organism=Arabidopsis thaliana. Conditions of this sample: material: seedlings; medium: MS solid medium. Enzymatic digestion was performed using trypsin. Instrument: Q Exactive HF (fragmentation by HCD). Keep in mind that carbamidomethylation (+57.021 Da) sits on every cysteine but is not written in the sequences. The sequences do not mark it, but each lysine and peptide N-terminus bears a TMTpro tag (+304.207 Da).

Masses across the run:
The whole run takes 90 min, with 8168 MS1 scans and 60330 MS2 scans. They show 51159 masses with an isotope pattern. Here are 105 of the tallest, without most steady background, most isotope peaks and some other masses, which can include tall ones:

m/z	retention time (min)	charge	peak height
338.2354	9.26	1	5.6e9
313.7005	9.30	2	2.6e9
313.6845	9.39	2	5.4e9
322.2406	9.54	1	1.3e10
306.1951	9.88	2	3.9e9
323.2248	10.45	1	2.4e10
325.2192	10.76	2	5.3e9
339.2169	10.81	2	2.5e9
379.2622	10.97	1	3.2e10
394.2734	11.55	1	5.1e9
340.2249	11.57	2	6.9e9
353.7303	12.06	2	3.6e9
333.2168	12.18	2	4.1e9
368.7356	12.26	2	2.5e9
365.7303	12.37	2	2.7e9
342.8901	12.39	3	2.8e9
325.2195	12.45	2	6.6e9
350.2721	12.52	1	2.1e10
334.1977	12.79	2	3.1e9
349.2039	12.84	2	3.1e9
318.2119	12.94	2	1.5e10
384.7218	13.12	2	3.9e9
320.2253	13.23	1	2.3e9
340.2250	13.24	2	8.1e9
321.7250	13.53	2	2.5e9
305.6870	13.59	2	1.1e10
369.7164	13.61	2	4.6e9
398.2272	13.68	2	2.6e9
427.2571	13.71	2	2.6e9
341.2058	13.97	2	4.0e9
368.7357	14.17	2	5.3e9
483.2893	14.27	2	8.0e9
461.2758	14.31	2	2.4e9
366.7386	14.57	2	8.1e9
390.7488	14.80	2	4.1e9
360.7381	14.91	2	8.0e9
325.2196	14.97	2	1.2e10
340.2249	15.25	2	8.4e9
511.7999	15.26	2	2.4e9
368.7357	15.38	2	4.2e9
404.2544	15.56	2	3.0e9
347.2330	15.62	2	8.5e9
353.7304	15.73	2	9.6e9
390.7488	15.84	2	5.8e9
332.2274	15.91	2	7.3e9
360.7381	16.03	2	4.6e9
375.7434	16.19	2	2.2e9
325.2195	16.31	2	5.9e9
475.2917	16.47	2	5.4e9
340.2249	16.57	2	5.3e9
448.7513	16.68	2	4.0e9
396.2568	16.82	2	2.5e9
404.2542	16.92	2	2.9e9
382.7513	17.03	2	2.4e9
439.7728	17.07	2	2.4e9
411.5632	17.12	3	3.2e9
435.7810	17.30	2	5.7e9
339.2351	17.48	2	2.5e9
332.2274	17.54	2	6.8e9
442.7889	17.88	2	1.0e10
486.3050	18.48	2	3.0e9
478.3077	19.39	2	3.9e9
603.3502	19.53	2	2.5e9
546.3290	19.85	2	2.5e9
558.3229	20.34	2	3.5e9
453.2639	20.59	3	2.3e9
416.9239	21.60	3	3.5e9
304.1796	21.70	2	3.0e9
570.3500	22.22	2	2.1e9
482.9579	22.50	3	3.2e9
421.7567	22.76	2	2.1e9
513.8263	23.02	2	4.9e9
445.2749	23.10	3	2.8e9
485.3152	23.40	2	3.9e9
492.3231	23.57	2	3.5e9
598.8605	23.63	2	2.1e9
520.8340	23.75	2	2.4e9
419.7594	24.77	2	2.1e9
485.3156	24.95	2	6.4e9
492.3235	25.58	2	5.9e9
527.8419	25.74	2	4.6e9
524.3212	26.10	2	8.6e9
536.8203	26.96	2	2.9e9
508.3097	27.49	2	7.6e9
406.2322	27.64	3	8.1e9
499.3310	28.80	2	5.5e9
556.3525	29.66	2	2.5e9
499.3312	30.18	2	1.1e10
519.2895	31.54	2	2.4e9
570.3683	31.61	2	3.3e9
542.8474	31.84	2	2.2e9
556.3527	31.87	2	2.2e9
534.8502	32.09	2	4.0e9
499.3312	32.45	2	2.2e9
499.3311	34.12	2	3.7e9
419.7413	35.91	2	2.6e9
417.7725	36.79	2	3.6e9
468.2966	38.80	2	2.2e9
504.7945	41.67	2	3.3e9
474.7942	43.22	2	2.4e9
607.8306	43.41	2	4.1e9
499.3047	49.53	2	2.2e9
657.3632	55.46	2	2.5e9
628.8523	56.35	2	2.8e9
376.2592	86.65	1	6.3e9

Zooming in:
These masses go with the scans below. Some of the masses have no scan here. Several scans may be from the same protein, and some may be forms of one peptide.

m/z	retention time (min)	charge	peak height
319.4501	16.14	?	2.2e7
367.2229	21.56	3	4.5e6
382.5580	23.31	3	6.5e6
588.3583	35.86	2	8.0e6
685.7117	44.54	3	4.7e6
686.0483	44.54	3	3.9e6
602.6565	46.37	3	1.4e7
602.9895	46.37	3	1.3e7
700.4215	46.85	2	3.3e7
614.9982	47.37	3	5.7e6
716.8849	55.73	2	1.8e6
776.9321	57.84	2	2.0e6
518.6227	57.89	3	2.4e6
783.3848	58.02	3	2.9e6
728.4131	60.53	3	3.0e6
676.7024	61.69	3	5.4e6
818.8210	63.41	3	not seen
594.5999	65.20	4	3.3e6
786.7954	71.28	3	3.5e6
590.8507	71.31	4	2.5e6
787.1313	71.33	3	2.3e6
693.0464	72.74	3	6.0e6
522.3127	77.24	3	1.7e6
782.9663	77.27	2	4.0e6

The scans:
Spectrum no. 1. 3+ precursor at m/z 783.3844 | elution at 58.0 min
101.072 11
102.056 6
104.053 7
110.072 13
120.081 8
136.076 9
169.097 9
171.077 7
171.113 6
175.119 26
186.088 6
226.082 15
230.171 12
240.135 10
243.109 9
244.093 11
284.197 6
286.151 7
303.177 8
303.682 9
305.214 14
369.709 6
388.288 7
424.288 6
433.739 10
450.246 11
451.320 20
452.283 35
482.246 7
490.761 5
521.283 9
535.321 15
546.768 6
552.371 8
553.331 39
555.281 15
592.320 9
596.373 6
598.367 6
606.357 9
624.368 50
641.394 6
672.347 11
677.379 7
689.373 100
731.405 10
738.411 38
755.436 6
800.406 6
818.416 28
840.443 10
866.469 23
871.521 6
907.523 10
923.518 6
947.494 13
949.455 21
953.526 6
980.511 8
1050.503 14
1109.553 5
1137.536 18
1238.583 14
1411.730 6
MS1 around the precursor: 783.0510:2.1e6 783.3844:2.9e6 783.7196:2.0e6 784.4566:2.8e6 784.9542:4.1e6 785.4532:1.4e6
Peaks accounted for: 101.07 is imm Q; 102.06 is imm E; 104.05 is imm M; 120.08 is imm F; 169.10 is int. PA; 175.12 is y1+; 186.09 is int. AN; 226.08 is int. NE-H2O; 240.14 is int. PAA; 243.11 is int. NQ; 244.09 is int. NE; 286.15 is y2-NH3+; 303.18 is y2+; 305.21 is tag ion; 424.29 is a1+; 450.25 is y3+; 452.28 is b1+; 521.28 is y4+; 535.32 is b2-H2O+; 553.33 is b2+; 592.32 is y5+; 596.37 is a3+; 606.36 is b3-H2O+; 624.37 is b3+; 672.35 is y6-NH3+; 689.37 is y6+; 738.41 is b4+; 800.41 is y7-H2O+; 818.42 is y7+; 866.47 is b5+; 949.46 is y8+; 980.51 is b6+; 1050.50 is y9+; 1109.55 is b7+; 1137.54 is y10+; 1238.58 is y11+
Putative IDs:
1) FTANQNETSTMEPAAFQR via the M+1 peak (confident, 99%)
From: Peroxisomal membrane protein PEX14 (PEX14, Q9FXT6)

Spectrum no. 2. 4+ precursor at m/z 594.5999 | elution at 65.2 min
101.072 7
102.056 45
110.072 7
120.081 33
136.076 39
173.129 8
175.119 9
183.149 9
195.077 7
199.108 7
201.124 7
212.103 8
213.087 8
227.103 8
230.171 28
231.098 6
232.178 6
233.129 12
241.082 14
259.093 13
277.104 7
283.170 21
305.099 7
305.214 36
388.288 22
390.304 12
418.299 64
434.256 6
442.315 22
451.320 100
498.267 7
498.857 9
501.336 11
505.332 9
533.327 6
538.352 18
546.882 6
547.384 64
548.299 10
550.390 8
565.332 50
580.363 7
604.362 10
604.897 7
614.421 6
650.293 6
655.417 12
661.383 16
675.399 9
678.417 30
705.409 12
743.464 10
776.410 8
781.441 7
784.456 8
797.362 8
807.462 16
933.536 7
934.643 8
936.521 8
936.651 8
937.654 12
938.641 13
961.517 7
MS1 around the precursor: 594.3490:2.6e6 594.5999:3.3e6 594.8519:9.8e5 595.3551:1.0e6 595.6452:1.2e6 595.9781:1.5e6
Peaks accounted for: 102.06 is imm E; 305.21 is tag ion; 390.30 is a1+; 418.30 is b1+; 442.32 is y2++; 451.32 is y1+; 498.86 is y3++; 501.34 is b2-CH4SO+; 547.38 is y4++; 565.33 is b2+; 604.90 is y5++; 614.42 is b3-CH4SO+; 655.42 is y6++; 678.42 is b3+; 743.46 is b4-CH4SO+; 784.46 is y8++; 807.46 is b4+
Putative IDs:
1) IM(ox)LEEETDPLKK via the M+1 peak (confident, 99%)
From: Peroxisomal membrane protein PEX14 (PEX14, Q9FXT6)

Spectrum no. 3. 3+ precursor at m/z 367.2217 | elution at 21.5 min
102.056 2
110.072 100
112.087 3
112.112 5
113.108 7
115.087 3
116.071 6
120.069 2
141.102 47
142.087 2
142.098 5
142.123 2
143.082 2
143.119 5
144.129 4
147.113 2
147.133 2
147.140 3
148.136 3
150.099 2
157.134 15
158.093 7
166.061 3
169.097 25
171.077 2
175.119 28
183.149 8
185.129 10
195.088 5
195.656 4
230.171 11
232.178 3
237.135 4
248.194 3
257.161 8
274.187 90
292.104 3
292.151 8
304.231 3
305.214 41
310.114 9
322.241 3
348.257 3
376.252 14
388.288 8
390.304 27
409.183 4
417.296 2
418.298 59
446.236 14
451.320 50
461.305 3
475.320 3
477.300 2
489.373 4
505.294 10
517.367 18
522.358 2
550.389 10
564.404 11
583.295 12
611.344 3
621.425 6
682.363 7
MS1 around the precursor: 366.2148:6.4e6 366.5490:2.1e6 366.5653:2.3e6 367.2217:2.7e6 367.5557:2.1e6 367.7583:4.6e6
Peaks accounted for: 110.07 is imm H; 112.09 is imm R-NH3; 158.09 is y1-NH3+; 175.12 is y1+; 195.09 is int. HG; 237.14 is int. VH; 257.16 is y2-NH3+; 274.19 is y2+; 292.15 is y5++; 305.21 is tag ion; 310.11 is int. HGD; 390.30 is a1+; 409.18 is int. VHGD; 418.30 is b1+; 446.24 is y4+; 489.37 is a2+; 517.37 is b2+; 583.30 is y5+; 682.36 is y6+
Putative IDs:
1) IVHGDVR (leaning, 70%)
From: non-specific serine/threonine protein kinase (At1g52540, A0A178W473), if the peptide is right

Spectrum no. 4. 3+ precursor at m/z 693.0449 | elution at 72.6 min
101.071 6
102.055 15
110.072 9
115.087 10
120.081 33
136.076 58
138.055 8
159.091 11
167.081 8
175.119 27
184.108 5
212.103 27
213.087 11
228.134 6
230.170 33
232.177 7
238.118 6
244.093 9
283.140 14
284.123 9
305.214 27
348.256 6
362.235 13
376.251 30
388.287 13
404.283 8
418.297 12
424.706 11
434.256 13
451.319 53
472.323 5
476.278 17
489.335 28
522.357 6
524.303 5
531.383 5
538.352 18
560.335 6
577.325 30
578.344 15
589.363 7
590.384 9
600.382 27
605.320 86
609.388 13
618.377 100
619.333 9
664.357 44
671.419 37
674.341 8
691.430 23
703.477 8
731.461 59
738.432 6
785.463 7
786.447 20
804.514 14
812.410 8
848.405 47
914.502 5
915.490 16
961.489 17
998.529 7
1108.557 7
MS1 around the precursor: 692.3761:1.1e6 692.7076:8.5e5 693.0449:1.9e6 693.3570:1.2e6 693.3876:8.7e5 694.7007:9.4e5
Peaks accounted for: 102.06 is imm E; 136.08 is imm Y; 305.21 is tag ion; 404.28 is b1+; 451.32 is y1+; 538.35 is y2+; 560.34 is b3-H2O+; 578.34 is b3+; 609.39 is y3+; 691.43 is b4+; 738.43 is y4+; 804.51 is b5+
Putative IDs:
1) VSSILNEEYEASK (fairly confident, 90%)
From: 2-oxoglutarate dehydrogenase, mitochondrial (Q9ZRQ2)

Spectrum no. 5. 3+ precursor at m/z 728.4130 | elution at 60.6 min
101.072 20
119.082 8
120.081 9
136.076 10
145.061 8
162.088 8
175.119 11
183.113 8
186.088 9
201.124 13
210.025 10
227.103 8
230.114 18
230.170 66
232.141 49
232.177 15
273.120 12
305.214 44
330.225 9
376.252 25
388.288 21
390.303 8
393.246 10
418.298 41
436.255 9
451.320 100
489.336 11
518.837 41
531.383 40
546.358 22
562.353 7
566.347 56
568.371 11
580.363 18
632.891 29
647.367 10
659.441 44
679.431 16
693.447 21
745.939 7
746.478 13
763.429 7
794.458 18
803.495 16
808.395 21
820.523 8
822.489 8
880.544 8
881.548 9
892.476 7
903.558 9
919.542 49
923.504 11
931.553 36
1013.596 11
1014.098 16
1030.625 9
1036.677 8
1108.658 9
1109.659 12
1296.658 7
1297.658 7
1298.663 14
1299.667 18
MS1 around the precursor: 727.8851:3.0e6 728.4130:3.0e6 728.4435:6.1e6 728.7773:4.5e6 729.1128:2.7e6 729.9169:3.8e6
Peaks accounted for: 101.07 is imm Q; 273.12 is int. QSG; 305.21 is tag ion; 390.30 is a1+; 418.30 is b1+; 451.32 is y1+; 531.38 is b2+; 566.35 is y2+; 659.44 is b3+; 679.43 is y3+; 746.48 is b4+; 794.46 is y4+; 803.50 is b5+; 903.56 is a6+; 923.50 is y5+; 931.55 is b6+; 1013.60 is b7-NH3+; 1030.63 is b7+
Putative IDs:
1) LLQSGQVTQEDIDK via the M+1 peak (confident, 99%)
From: 2-oxoglutarate dehydrogenase, mitochondrial (Q9ZRQ2)

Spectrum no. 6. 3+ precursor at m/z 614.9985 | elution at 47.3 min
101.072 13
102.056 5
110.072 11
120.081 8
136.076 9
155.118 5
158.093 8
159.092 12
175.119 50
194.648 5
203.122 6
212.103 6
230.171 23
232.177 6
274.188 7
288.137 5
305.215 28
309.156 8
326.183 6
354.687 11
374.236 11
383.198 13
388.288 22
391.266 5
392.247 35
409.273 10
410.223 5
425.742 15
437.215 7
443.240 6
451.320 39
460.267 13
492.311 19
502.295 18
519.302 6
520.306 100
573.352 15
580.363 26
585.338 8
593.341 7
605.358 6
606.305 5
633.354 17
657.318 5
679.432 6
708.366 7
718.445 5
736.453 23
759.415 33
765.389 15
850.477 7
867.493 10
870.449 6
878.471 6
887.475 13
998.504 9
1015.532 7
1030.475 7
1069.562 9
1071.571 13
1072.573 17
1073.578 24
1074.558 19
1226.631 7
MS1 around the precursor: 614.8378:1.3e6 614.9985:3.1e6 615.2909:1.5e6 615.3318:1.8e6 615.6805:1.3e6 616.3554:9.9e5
Peaks accounted for: 101.07 is imm Q; 102.06 is imm E; 158.09 is y1-NH3+; 159.09 is imm W; 175.12 is y1+; 212.10 is int. PN; 274.19 is y2+; 305.22 is tag ion; 309.16 is int. PPN; 392.25 is b1+; 437.22 is int. QPPN; 443.24 is y3-NH3+; 460.27 is y3+; 492.31 is a2+; 502.30 is b2-H2O+; 520.31 is b2+; 573.35 is y4+; 759.42 is y6+; 870.45 is y7-NH3+; 887.48 is y7+; 998.50 is y8-NH3+; 1015.53 is y8+; 1226.63 is y10+
Putative IDs:
1) SQPPNQQGEIWVR (confident, 99%)
From: 4-coumarate--CoA ligase-like 7 (4CLL7, Q9M0X9)

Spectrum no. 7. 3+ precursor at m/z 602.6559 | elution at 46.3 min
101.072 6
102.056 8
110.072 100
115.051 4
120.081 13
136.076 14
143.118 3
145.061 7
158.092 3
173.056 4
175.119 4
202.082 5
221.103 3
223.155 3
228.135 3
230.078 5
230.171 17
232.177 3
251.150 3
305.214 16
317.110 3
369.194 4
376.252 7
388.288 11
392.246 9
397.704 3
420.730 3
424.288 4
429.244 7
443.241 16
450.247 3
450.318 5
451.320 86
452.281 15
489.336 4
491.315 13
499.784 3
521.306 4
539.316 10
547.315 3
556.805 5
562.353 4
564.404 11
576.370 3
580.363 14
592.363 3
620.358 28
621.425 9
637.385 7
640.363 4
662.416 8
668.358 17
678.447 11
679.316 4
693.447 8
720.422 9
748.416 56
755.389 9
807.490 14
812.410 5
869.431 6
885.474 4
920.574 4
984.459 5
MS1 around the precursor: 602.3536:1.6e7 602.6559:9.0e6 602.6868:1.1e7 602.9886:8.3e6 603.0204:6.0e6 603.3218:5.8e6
Peaks accounted for: 102.06 is imm E; 120.08 is imm F; 202.08 is int. SGG; 228.14 is int. GGI; 230.08 is int. GGD; 305.21 is tag ion; 317.11 is int. SGGD; 424.29 is a1+; 451.32 is y1+; 452.28 is b1+; 521.31 is b2-H2O+; 539.32 is b2+; 564.40 is y2+; 621.43 is y3+; 640.36 is a3+; 668.36 is b3+; 678.45 is y4+; 755.39 is b4+; 812.41 is b5+; 869.43 is b6+; 984.46 is b7+
Putative IDs:
1) FSESGGDGSGGIK (confident, 99%)
From: Peroxisomal membrane protein PEX14 (PEX14, Q9FXT6)
Probably co-isolated: SVEQHLNLEK (3+, m/z 602.35): 491.32 is b2+; 580.36 is y2+; 620.36 is b3+; 693.45 is y3+; 748.42 is b4+; 807.49 is y4+; 885.47 is b5+; 920.57 is y5+

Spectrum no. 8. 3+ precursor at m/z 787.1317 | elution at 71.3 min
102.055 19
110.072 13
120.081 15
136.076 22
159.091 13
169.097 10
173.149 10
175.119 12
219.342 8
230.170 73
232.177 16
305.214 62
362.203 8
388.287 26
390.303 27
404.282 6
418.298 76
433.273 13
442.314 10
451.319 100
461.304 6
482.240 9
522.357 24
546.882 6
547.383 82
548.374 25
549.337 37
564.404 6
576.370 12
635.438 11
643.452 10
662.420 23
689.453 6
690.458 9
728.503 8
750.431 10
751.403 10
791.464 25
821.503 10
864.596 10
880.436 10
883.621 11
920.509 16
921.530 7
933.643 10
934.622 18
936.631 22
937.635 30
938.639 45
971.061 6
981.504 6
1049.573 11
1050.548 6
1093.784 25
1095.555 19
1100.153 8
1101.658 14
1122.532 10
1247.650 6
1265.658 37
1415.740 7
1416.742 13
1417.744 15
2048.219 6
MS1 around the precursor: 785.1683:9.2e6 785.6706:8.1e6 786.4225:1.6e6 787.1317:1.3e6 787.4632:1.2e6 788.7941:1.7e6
Peaks accounted for: 102.06 is imm E; 305.21 is tag ion; 390.30 is a1+; 418.30 is b1+; 442.31 is y2++; 451.32 is y1+; 547.38 is y4++; 549.34 is b2+; 662.42 is b3+; 791.46 is b4+; 883.62 is y2+; 920.51 is b5+
Putative IDs:
1) IMLEEETDPLKK via the M+1 peak (confident, 99%)
From: Peroxisomal membrane protein PEX14 (PEX14, Q9FXT6)

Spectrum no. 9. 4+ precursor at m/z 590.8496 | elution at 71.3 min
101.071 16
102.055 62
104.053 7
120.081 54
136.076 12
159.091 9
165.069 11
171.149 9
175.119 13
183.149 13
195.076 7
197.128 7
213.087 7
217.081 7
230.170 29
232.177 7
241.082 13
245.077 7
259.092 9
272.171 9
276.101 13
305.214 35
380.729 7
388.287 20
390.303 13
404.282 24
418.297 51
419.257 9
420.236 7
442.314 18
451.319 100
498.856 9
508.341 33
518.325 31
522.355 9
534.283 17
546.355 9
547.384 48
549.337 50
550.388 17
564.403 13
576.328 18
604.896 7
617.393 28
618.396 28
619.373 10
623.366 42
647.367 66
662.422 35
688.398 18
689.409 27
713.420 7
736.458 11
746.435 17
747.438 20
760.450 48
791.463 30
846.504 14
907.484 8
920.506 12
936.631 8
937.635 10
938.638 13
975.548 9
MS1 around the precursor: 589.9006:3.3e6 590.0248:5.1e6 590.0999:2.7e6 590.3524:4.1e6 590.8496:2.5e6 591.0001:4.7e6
Peaks accounted for: 102.06 is imm E; 104.05 is imm M; 305.21 is tag ion; 390.30 is a1+; 418.30 is b1+; 442.31 is y2++; 451.32 is y1+; 498.86 is y3++; 547.38 is y4++; 549.34 is b2+; 604.90 is y5++; 662.42 is b3+; 791.46 is b4+; 920.51 is b5+
Putative IDs:
1) IMLEEETDPLKK via the M+2 peak (confident, 99%)
From: Peroxisomal membrane protein PEX14 (PEX14, Q9FXT6)

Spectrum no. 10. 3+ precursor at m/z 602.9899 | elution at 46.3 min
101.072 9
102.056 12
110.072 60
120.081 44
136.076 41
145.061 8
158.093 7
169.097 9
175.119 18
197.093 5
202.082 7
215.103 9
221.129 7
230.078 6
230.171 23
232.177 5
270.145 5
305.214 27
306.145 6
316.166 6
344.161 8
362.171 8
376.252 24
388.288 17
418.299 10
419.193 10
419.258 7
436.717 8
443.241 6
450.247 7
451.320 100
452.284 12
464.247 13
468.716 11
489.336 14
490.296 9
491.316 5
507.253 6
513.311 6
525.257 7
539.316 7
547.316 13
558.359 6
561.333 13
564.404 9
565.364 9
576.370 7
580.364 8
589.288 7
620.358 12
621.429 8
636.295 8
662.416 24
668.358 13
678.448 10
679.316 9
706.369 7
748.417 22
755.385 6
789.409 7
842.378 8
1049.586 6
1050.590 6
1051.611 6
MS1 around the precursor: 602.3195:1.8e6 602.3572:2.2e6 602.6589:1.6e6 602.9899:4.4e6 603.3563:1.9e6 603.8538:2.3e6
Peaks accounted for: 102.06 is imm E; 120.08 is imm F; 202.08 is int. SGG; 230.08 is int. GGD; 305.21 is tag ion; 451.32 is y1+; 452.28 is b1+; 539.32 is b2+; 564.40 is y2+; 621.43 is y3+; 668.36 is b3+; 678.45 is y4+; 755.39 is b4+
Putative IDs:
1) FSESGGDGSGGIK via the M+1 peak (confident, 99%)
From: Peroxisomal membrane protein PEX14 (PEX14, Q9FXT6)

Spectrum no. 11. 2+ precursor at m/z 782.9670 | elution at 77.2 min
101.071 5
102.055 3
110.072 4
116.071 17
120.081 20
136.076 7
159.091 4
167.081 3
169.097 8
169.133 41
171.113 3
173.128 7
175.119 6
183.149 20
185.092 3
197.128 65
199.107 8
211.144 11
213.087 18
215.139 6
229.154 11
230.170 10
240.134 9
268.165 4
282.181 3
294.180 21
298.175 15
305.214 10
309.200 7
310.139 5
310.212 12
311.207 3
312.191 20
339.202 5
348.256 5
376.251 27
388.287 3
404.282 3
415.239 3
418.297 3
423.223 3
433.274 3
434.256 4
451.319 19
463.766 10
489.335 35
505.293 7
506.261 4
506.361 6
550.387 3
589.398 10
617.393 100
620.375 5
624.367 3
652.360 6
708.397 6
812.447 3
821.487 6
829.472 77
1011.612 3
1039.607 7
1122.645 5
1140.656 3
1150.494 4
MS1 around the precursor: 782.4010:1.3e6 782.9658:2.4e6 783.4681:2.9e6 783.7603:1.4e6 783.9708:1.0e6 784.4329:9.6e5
Peaks accounted for: 101.07 is imm Q; 116.07 is y1+; 211.14 is y2-H2O+; 229.15 is y2+; 294.18 is int. PIT-H2O; 298.18 is int. TPV; 305.21 is tag ion; 310.14 is int. PDP; 310.21 is y3-H2O+; 312.19 is int. PIT; 339.20 is int. LQP; 348.26 is a1+; 376.25 is b1+; 423.22 is int. PDPI; 489.34 is b2+; 589.40 is a3+; 617.39 is b3+; 812.45 is b5-NH3+; 829.47 is b5+; 1011.61 is a7+; 1039.61 is b7+; 1122.65 is b8-H2O+; 1140.66 is b8+
Putative IDs:
1) ALQPDPITPVIP (confident, 99%)
From: 2-oxoglutarate dehydrogenase, mitochondrial (Q9ZRQ2)

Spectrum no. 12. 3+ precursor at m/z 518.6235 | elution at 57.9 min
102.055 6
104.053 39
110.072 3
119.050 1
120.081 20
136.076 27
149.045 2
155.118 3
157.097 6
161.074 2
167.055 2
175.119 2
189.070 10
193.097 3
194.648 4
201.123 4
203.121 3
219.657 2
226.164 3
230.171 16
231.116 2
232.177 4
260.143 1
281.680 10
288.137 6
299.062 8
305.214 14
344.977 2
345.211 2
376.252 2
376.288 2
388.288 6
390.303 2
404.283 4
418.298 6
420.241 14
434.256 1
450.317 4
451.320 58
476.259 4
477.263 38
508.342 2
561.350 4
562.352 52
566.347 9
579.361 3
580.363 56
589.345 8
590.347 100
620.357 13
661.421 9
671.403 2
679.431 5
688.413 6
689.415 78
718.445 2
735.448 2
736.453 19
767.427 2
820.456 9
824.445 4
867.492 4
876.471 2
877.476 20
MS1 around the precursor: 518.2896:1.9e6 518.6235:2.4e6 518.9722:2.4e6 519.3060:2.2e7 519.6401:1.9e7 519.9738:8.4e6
Peaks accounted for: 120.08 is imm F; 136.08 is imm Y; 226.16 is y1++; 305.21 is tag ion; 376.29 is a1+; 404.28 is b1+; 451.32 is y1+; 566.35 is y2+; 620.36 is b3+; 767.43 is b4+; 824.45 is b5+
Putative IDs:
1) VTDFGYDK via the M+1 peak (confident, 99%)
From: non-specific serine/threonine protein kinase (At1g52540, A0A178W473)

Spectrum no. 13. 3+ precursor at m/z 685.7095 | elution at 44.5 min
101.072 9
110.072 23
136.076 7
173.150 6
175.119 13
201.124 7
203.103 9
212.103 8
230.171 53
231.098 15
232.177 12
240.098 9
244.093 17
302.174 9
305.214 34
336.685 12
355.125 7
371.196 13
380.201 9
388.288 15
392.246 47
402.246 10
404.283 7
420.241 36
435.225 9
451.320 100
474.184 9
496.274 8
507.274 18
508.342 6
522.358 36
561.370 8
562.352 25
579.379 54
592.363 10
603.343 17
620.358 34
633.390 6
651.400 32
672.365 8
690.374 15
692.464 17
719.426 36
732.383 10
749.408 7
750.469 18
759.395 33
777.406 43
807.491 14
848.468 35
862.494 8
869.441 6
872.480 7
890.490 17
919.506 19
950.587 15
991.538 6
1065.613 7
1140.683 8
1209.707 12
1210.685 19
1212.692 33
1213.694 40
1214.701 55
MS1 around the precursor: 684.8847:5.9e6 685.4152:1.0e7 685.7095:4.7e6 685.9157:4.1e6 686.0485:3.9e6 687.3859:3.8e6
Peaks accounted for: 101.07 is imm Q; 305.21 is tag ion; 392.25 is b1+; 451.32 is y1+; 474.18 is int. TEQD; 561.37 is y2-H2O+; 562.35 is y2-NH3+; 579.38 is y2+; 603.34 is b3+; 672.37 is b4-H2O+; 690.37 is b4+; 692.46 is y3+; 749.41 is a5+; 759.40 is b5-H2O+; 777.41 is b5+; 807.49 is y4+; 862.49 is a6+; 872.48 is b6-H2O+; 890.49 is b6+; 991.54 is b7+
Putative IDs:
1) SPNSSITEQDIQK (confident, 99%)
From: 4-coumarate--CoA ligase-like 7 (4CLL7, Q9M0X9)
Probably co-isolated: DSLVEAK (2+, m/z 685.41): 507.27 is b2+; 522.36 is y2+; 620.36 is b3+; 651.40 is y3+; 719.43 is b4+; 750.47 is y4+; 848.47 is b5+; 919.51 is b6+; 950.59 is y6+

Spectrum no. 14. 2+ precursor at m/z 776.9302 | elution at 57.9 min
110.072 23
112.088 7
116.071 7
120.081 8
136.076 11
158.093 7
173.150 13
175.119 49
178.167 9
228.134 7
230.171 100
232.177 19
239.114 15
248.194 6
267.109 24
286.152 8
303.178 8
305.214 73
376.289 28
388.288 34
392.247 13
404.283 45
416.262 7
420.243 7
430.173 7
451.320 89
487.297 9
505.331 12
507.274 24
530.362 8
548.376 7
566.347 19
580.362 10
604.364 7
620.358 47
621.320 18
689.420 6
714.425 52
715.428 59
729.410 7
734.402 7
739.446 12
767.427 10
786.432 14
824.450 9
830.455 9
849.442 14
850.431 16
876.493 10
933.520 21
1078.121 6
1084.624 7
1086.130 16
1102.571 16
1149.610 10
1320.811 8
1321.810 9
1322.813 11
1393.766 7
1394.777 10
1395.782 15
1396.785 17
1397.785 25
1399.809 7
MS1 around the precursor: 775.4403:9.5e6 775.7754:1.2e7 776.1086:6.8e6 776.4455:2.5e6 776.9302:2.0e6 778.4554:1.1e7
Peaks accounted for: 120.08 is imm F; 136.08 is imm Y; 305.21 is tag ion; 376.29 is a1+; 404.28 is b1+; 451.32 is y1+; 505.33 is b2+; 566.35 is y2+; 620.36 is b3+; 729.41 is y3+; 767.43 is b4+; 786.43 is y4+; 824.45 is b5+
Putative IDs:
1) VTDFGYDK (confident, 99%)
From: non-specific serine/threonine protein kinase (At1g52540, A0A178W473)

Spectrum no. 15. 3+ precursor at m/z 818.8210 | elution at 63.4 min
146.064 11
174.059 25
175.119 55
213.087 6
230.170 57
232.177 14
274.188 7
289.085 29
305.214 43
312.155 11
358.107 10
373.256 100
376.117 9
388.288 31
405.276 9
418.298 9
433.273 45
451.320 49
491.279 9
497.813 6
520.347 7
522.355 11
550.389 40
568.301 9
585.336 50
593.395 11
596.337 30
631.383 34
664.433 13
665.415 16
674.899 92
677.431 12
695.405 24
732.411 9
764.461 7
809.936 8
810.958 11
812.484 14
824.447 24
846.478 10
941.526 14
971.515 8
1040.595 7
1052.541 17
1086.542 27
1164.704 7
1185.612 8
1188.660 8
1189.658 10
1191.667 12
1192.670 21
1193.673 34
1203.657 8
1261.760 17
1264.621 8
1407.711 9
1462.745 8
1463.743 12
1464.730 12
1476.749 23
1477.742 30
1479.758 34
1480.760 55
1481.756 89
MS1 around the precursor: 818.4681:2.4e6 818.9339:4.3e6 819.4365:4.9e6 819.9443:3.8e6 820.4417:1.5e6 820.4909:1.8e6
Peaks accounted for: 305.21 is tag ion; 451.32 is y1+; 491.28 is b2+; 497.81 is b4++; 522.36 is y2+; 593.40 is y3+; 664.43 is y4+; 810.96 is b10++; 846.48 is b11++
Putative IDs:
1) ADAKPSLAEEAVAAAK (fairly confident, 90%)
From: Peroxisomal membrane protein PEX14 (PEX14, Q9FXT6)
Probably co-isolated: QYVEFDVK (2+, m/z 818.47): 550.39 is y2+; 596.34 is b2+; 665.42 is y3+; 695.41 is b3+; 812.48 is y4+; 824.45 is b4+; 941.53 is y5+; 971.52 is b5+; 1040.60 is y6+; 1086.54 is b6+; 1185.61 is b7+; 1203.66 is y7+

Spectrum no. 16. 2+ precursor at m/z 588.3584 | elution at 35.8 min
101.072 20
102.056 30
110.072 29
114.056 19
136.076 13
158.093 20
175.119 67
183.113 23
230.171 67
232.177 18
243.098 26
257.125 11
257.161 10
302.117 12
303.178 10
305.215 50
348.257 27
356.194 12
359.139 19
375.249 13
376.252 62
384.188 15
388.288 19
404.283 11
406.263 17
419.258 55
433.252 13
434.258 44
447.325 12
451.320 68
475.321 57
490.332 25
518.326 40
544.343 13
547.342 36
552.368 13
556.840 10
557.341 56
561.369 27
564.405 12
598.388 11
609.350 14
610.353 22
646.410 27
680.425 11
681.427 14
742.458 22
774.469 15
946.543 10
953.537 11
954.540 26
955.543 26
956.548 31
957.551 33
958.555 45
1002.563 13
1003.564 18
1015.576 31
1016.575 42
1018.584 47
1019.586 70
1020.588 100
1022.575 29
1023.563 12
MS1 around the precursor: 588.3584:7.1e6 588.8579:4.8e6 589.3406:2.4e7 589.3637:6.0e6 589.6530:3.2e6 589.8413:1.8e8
Peaks accounted for: 101.07 is imm Q; 102.06 is imm E; 158.09 is y1-NH3+; 175.12 is y1+; 257.16 is y2-NH3+; 305.22 is tag ion; 406.26 is a1+; 434.26 is b1+; 547.34 is b2+; 646.41 is b3+; 742.46 is y6+; 774.47 is b4+
Putative IDs:
1) ELVQQVR (leaning, 65%)
From: 4-coumarate--CoA ligase-like 7 (4CLL7, Q9M0X9), if the peptide is right

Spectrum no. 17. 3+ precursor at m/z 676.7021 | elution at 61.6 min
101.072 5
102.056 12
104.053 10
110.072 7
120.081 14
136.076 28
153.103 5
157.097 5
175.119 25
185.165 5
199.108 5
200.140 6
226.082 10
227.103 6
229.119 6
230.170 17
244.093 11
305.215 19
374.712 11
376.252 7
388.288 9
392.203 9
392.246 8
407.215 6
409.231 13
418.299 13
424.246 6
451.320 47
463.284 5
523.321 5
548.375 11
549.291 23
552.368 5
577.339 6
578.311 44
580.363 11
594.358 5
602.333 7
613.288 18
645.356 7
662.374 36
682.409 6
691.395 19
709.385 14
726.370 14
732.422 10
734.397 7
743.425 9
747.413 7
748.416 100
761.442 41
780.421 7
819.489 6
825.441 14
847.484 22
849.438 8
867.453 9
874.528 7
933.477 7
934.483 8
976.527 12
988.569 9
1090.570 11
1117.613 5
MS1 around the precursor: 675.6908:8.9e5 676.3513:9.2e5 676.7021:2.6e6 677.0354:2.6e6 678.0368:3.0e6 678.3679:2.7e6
Peaks accounted for: 102.06 is imm E; 104.05 is imm M; 110.07 is imm H; 175.12 is y1+; 305.22 is tag ion; 392.20 is y3-NH3+; 392.25 is b1+; 409.23 is y3+; 463.28 is b2+; 549.29 is y5-CH4SO+; 578.31 is b3+; 613.29 is y5+; 662.37 is y6-CH4SO+; 691.40 is b4+; 726.37 is y6+; 748.42 is b5+; 761.44 is y7-CH4SO+; 819.49 is a6+; 825.44 is y7+; 847.48 is b6+; 874.53 is y8-CH4SO+; 976.53 is b7+; 988.57 is y9-CH4SO+; 1090.57 is b8+; 1117.61 is y10-CH4SO+
Putative IDs:
1) SADLGVENIVIGM(ox)PHR (confident, 99%)
From: 2-oxoglutarate dehydrogenase, mitochondrial (Q9ZRQ2)

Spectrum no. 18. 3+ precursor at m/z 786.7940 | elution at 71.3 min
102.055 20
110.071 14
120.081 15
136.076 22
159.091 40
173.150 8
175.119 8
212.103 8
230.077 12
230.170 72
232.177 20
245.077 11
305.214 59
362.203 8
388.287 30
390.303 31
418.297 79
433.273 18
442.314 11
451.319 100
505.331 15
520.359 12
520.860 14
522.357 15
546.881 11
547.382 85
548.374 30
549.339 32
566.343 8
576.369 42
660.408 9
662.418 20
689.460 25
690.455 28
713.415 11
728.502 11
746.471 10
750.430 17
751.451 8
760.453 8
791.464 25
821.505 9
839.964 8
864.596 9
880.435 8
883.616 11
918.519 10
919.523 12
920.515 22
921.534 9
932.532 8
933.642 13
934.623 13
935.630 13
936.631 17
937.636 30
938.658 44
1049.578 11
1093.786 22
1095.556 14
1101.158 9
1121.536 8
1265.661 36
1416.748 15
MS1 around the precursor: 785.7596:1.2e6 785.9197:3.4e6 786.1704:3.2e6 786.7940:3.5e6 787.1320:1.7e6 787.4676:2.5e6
Peaks accounted for: 102.06 is imm E; 305.21 is tag ion; 390.30 is a1+; 418.30 is b1+; 442.31 is y2++; 451.32 is y1+; 547.38 is y4++; 549.34 is b2+; 662.42 is b3+; 791.46 is b4+; 883.62 is y2+; 920.52 is b5+
Putative IDs:
1) IMLEEETDPLKK (confident, 99%)
From: Peroxisomal membrane protein PEX14 (PEX14, Q9FXT6)

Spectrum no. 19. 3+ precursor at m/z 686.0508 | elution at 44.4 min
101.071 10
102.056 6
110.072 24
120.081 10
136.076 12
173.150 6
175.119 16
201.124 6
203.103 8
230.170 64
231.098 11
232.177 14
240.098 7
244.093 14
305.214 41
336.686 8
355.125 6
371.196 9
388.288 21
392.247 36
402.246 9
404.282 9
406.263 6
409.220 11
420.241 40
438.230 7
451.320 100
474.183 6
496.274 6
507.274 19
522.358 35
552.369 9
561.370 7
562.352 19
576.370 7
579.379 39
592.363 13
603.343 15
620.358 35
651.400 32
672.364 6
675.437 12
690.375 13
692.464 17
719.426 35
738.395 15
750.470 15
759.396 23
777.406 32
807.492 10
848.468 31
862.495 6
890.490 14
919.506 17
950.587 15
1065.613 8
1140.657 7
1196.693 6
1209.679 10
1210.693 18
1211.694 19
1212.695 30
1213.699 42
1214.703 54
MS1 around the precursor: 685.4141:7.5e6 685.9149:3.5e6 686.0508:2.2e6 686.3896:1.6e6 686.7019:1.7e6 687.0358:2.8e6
Peaks accounted for: 101.07 is imm Q; 102.06 is imm E; 305.21 is tag ion; 392.25 is b1+; 451.32 is y1+; 474.18 is int. TEQD; 561.37 is y2-H2O+; 562.35 is y2-NH3+; 579.38 is y2+; 603.34 is b3+; 672.36 is b4-H2O+; 675.44 is y3-NH3+; 690.38 is b4+; 692.46 is y3+; 759.40 is b5-H2O+; 777.41 is b5+; 807.49 is y4+; 862.50 is a6+; 890.49 is b6+
Putative IDs:
1) SPNSSITEQDIQK via the M+1 peak (confident, 98%)
From: 4-coumarate--CoA ligase-like 7 (4CLL7, Q9M0X9)

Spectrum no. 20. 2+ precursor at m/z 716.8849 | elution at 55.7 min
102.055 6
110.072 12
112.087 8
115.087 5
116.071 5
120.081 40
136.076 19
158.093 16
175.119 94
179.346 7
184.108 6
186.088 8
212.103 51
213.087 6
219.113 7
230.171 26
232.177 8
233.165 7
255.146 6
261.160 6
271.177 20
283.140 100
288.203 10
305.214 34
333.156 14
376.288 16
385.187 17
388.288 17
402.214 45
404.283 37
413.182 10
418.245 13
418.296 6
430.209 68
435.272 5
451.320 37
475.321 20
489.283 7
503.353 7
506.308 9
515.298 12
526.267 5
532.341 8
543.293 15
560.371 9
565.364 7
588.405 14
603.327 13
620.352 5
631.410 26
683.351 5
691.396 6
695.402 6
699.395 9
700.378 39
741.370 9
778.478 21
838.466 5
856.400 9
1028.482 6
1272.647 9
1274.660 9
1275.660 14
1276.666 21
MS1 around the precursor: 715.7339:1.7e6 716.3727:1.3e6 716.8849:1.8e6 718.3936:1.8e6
Peaks accounted for: 102.06 is imm E; 112.09 is imm R-NH3; 120.08 is imm F; 136.08 is imm Y; 158.09 is y1-NH3+; 175.12 is y1+; 305.21 is tag ion; 376.29 is a1+; 404.28 is b1+; 475.32 is b2+; 691.40 is b4+; 741.37 is y6+; 838.47 is b5+; 1028.48 is y9+
Putative IDs:
1) VASEFYNAAR via the M+1 peak (confident, 99%)
From: Centromere/kinetochore protein zw10 homolog (ZW10, O48626)

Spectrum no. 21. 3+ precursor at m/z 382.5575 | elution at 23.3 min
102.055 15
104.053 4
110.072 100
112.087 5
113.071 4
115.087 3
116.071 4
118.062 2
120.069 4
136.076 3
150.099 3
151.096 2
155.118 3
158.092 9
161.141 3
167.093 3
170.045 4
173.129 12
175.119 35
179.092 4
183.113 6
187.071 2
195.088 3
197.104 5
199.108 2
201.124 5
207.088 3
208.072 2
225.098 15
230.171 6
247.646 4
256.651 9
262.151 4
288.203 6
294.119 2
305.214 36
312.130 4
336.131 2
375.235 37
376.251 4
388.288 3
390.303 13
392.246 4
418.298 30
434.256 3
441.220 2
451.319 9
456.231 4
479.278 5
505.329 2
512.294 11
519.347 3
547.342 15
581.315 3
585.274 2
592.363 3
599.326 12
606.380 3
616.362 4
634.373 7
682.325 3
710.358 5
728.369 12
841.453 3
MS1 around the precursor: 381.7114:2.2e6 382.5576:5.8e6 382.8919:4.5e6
Peaks accounted for: 102.06 is imm E; 110.07 is imm H; 112.09 is imm R-NH3; 158.09 is y1-NH3+; 173.13 is int. SL-CO; 175.12 is y1+; 183.11 is int. SL-H2O; 197.10 is int. SH-CO; 201.12 is int. SL; 207.09 is int. SH-H2O; 225.10 is int. SH; 247.65 is y4-H2O++; 256.65 is y4++; 288.20 is y2+; 294.12 is int. SHS-H2O; 305.21 is tag ion; 312.13 is int. SHS; 375.24 is y3+; 390.30 is a1+; 418.30 is b1+; 512.29 is y4+; 519.35 is a2+; 547.34 is b2+; 581.32 is y5-H2O+; 599.33 is y5+; 606.38 is a3+; 616.36 is b3-H2O+; 634.37 is b3+; 710.36 is y6-H2O+; 728.37 is y6+
Putative IDs:
1) LESHSLR (fairly confident, 95%)
From: Centromere/kinetochore protein zw10 homolog (ZW10, O48626)

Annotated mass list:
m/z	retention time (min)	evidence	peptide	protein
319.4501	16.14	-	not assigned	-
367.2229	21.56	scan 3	IVHGDVR (uncertain)	non-specific serine/threonine protein kinase (A0A178W473), if the peptide is right
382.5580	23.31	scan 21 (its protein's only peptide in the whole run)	LESHSLR	ZW10 (rests on one peptide)
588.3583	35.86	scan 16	ELVQQVR (uncertain)	4CLL7, if the peptide is right
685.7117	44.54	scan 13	SPNSSITEQDIQK	4CLL7
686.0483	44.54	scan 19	SPNSSITEQDIQK via the M+1 peak	4CLL7
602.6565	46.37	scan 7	FSESGGDGSGGIK	PEX14
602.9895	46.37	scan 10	FSESGGDGSGGIK via the M+1 peak	PEX14
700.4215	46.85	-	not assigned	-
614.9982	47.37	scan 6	SQPPNQQGEIWVR	4CLL7
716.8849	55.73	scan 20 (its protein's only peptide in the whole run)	VASEFYNAAR via the M+1 peak	ZW10 (rests on one peptide)
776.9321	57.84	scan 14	VTDFGYDK	non-specific serine/threonine protein kinase (A0A178W473)
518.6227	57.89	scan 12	VTDFGYDK via the M+1 peak	non-specific serine/threonine protein kinase (A0A178W473)
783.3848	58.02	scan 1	FTANQNETSTMEPAAFQR via the M+1 peak	PEX14
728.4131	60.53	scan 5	LLQSGQVTQEDIDK via the M+1 peak	2-oxoglutarate dehydrogenase, mitochondrial (Q9ZRQ2)
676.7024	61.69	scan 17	SADLGVENIVIGM(ox)PHR	2-oxoglutarate dehydrogenase, mitochondrial (Q9ZRQ2)
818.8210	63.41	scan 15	ADAKPSLAEEAVAAAK	PEX14
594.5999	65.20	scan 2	IM(ox)LEEETDPLKK via the M+1 peak	PEX14
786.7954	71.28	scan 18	IMLEEETDPLKK	PEX14
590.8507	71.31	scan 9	IMLEEETDPLKK via the M+2 peak	PEX14
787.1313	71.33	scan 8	IMLEEETDPLKK via the M+1 peak	PEX14
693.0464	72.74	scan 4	VSSILNEEYEASK	2-oxoglutarate dehydrogenase, mitochondrial (Q9ZRQ2)
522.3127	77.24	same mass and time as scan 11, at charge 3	ALQPDPITPVIP	2-oxoglutarate dehydrogenase, mitochondrial (Q9ZRQ2)
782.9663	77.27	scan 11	ALQPDPITPVIP	2-oxoglutarate dehydrogenase, mitochondrial (Q9ZRQ2)

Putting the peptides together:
- Scans 1, 2, 7, 8, 9, 10, 15 and 18: 4 peptides of Peroxisomal membrane protein PEX14 (PEX14, Q9FXT6). These scans cover residues 188-215, 407-424 and 477-489 of its 507 residues.
- Scans 4, 5, 11 and 17: 4 peptides of 2-oxoglutarate dehydrogenase, mitochondrial (Q9ZRQ2). These scans cover residues 285-300, 536-549, 554-566 and 1016-1027 of its 1027 residues.
- Scans 6, 13 and 19: 2 peptides of 4-coumarate--CoA ligase-like 7 (4CLL7, Q9M0X9). These scans cover residues 383-395 and 490-502 of its 544 residues. Scan 16 may belong here too.
- Scans 20 and 21: 2 peptides of Centromere/kinetochore protein zw10 homolog (ZW10, O48626). These scans cover residues 41-47 and 468-477 of its 742 residues.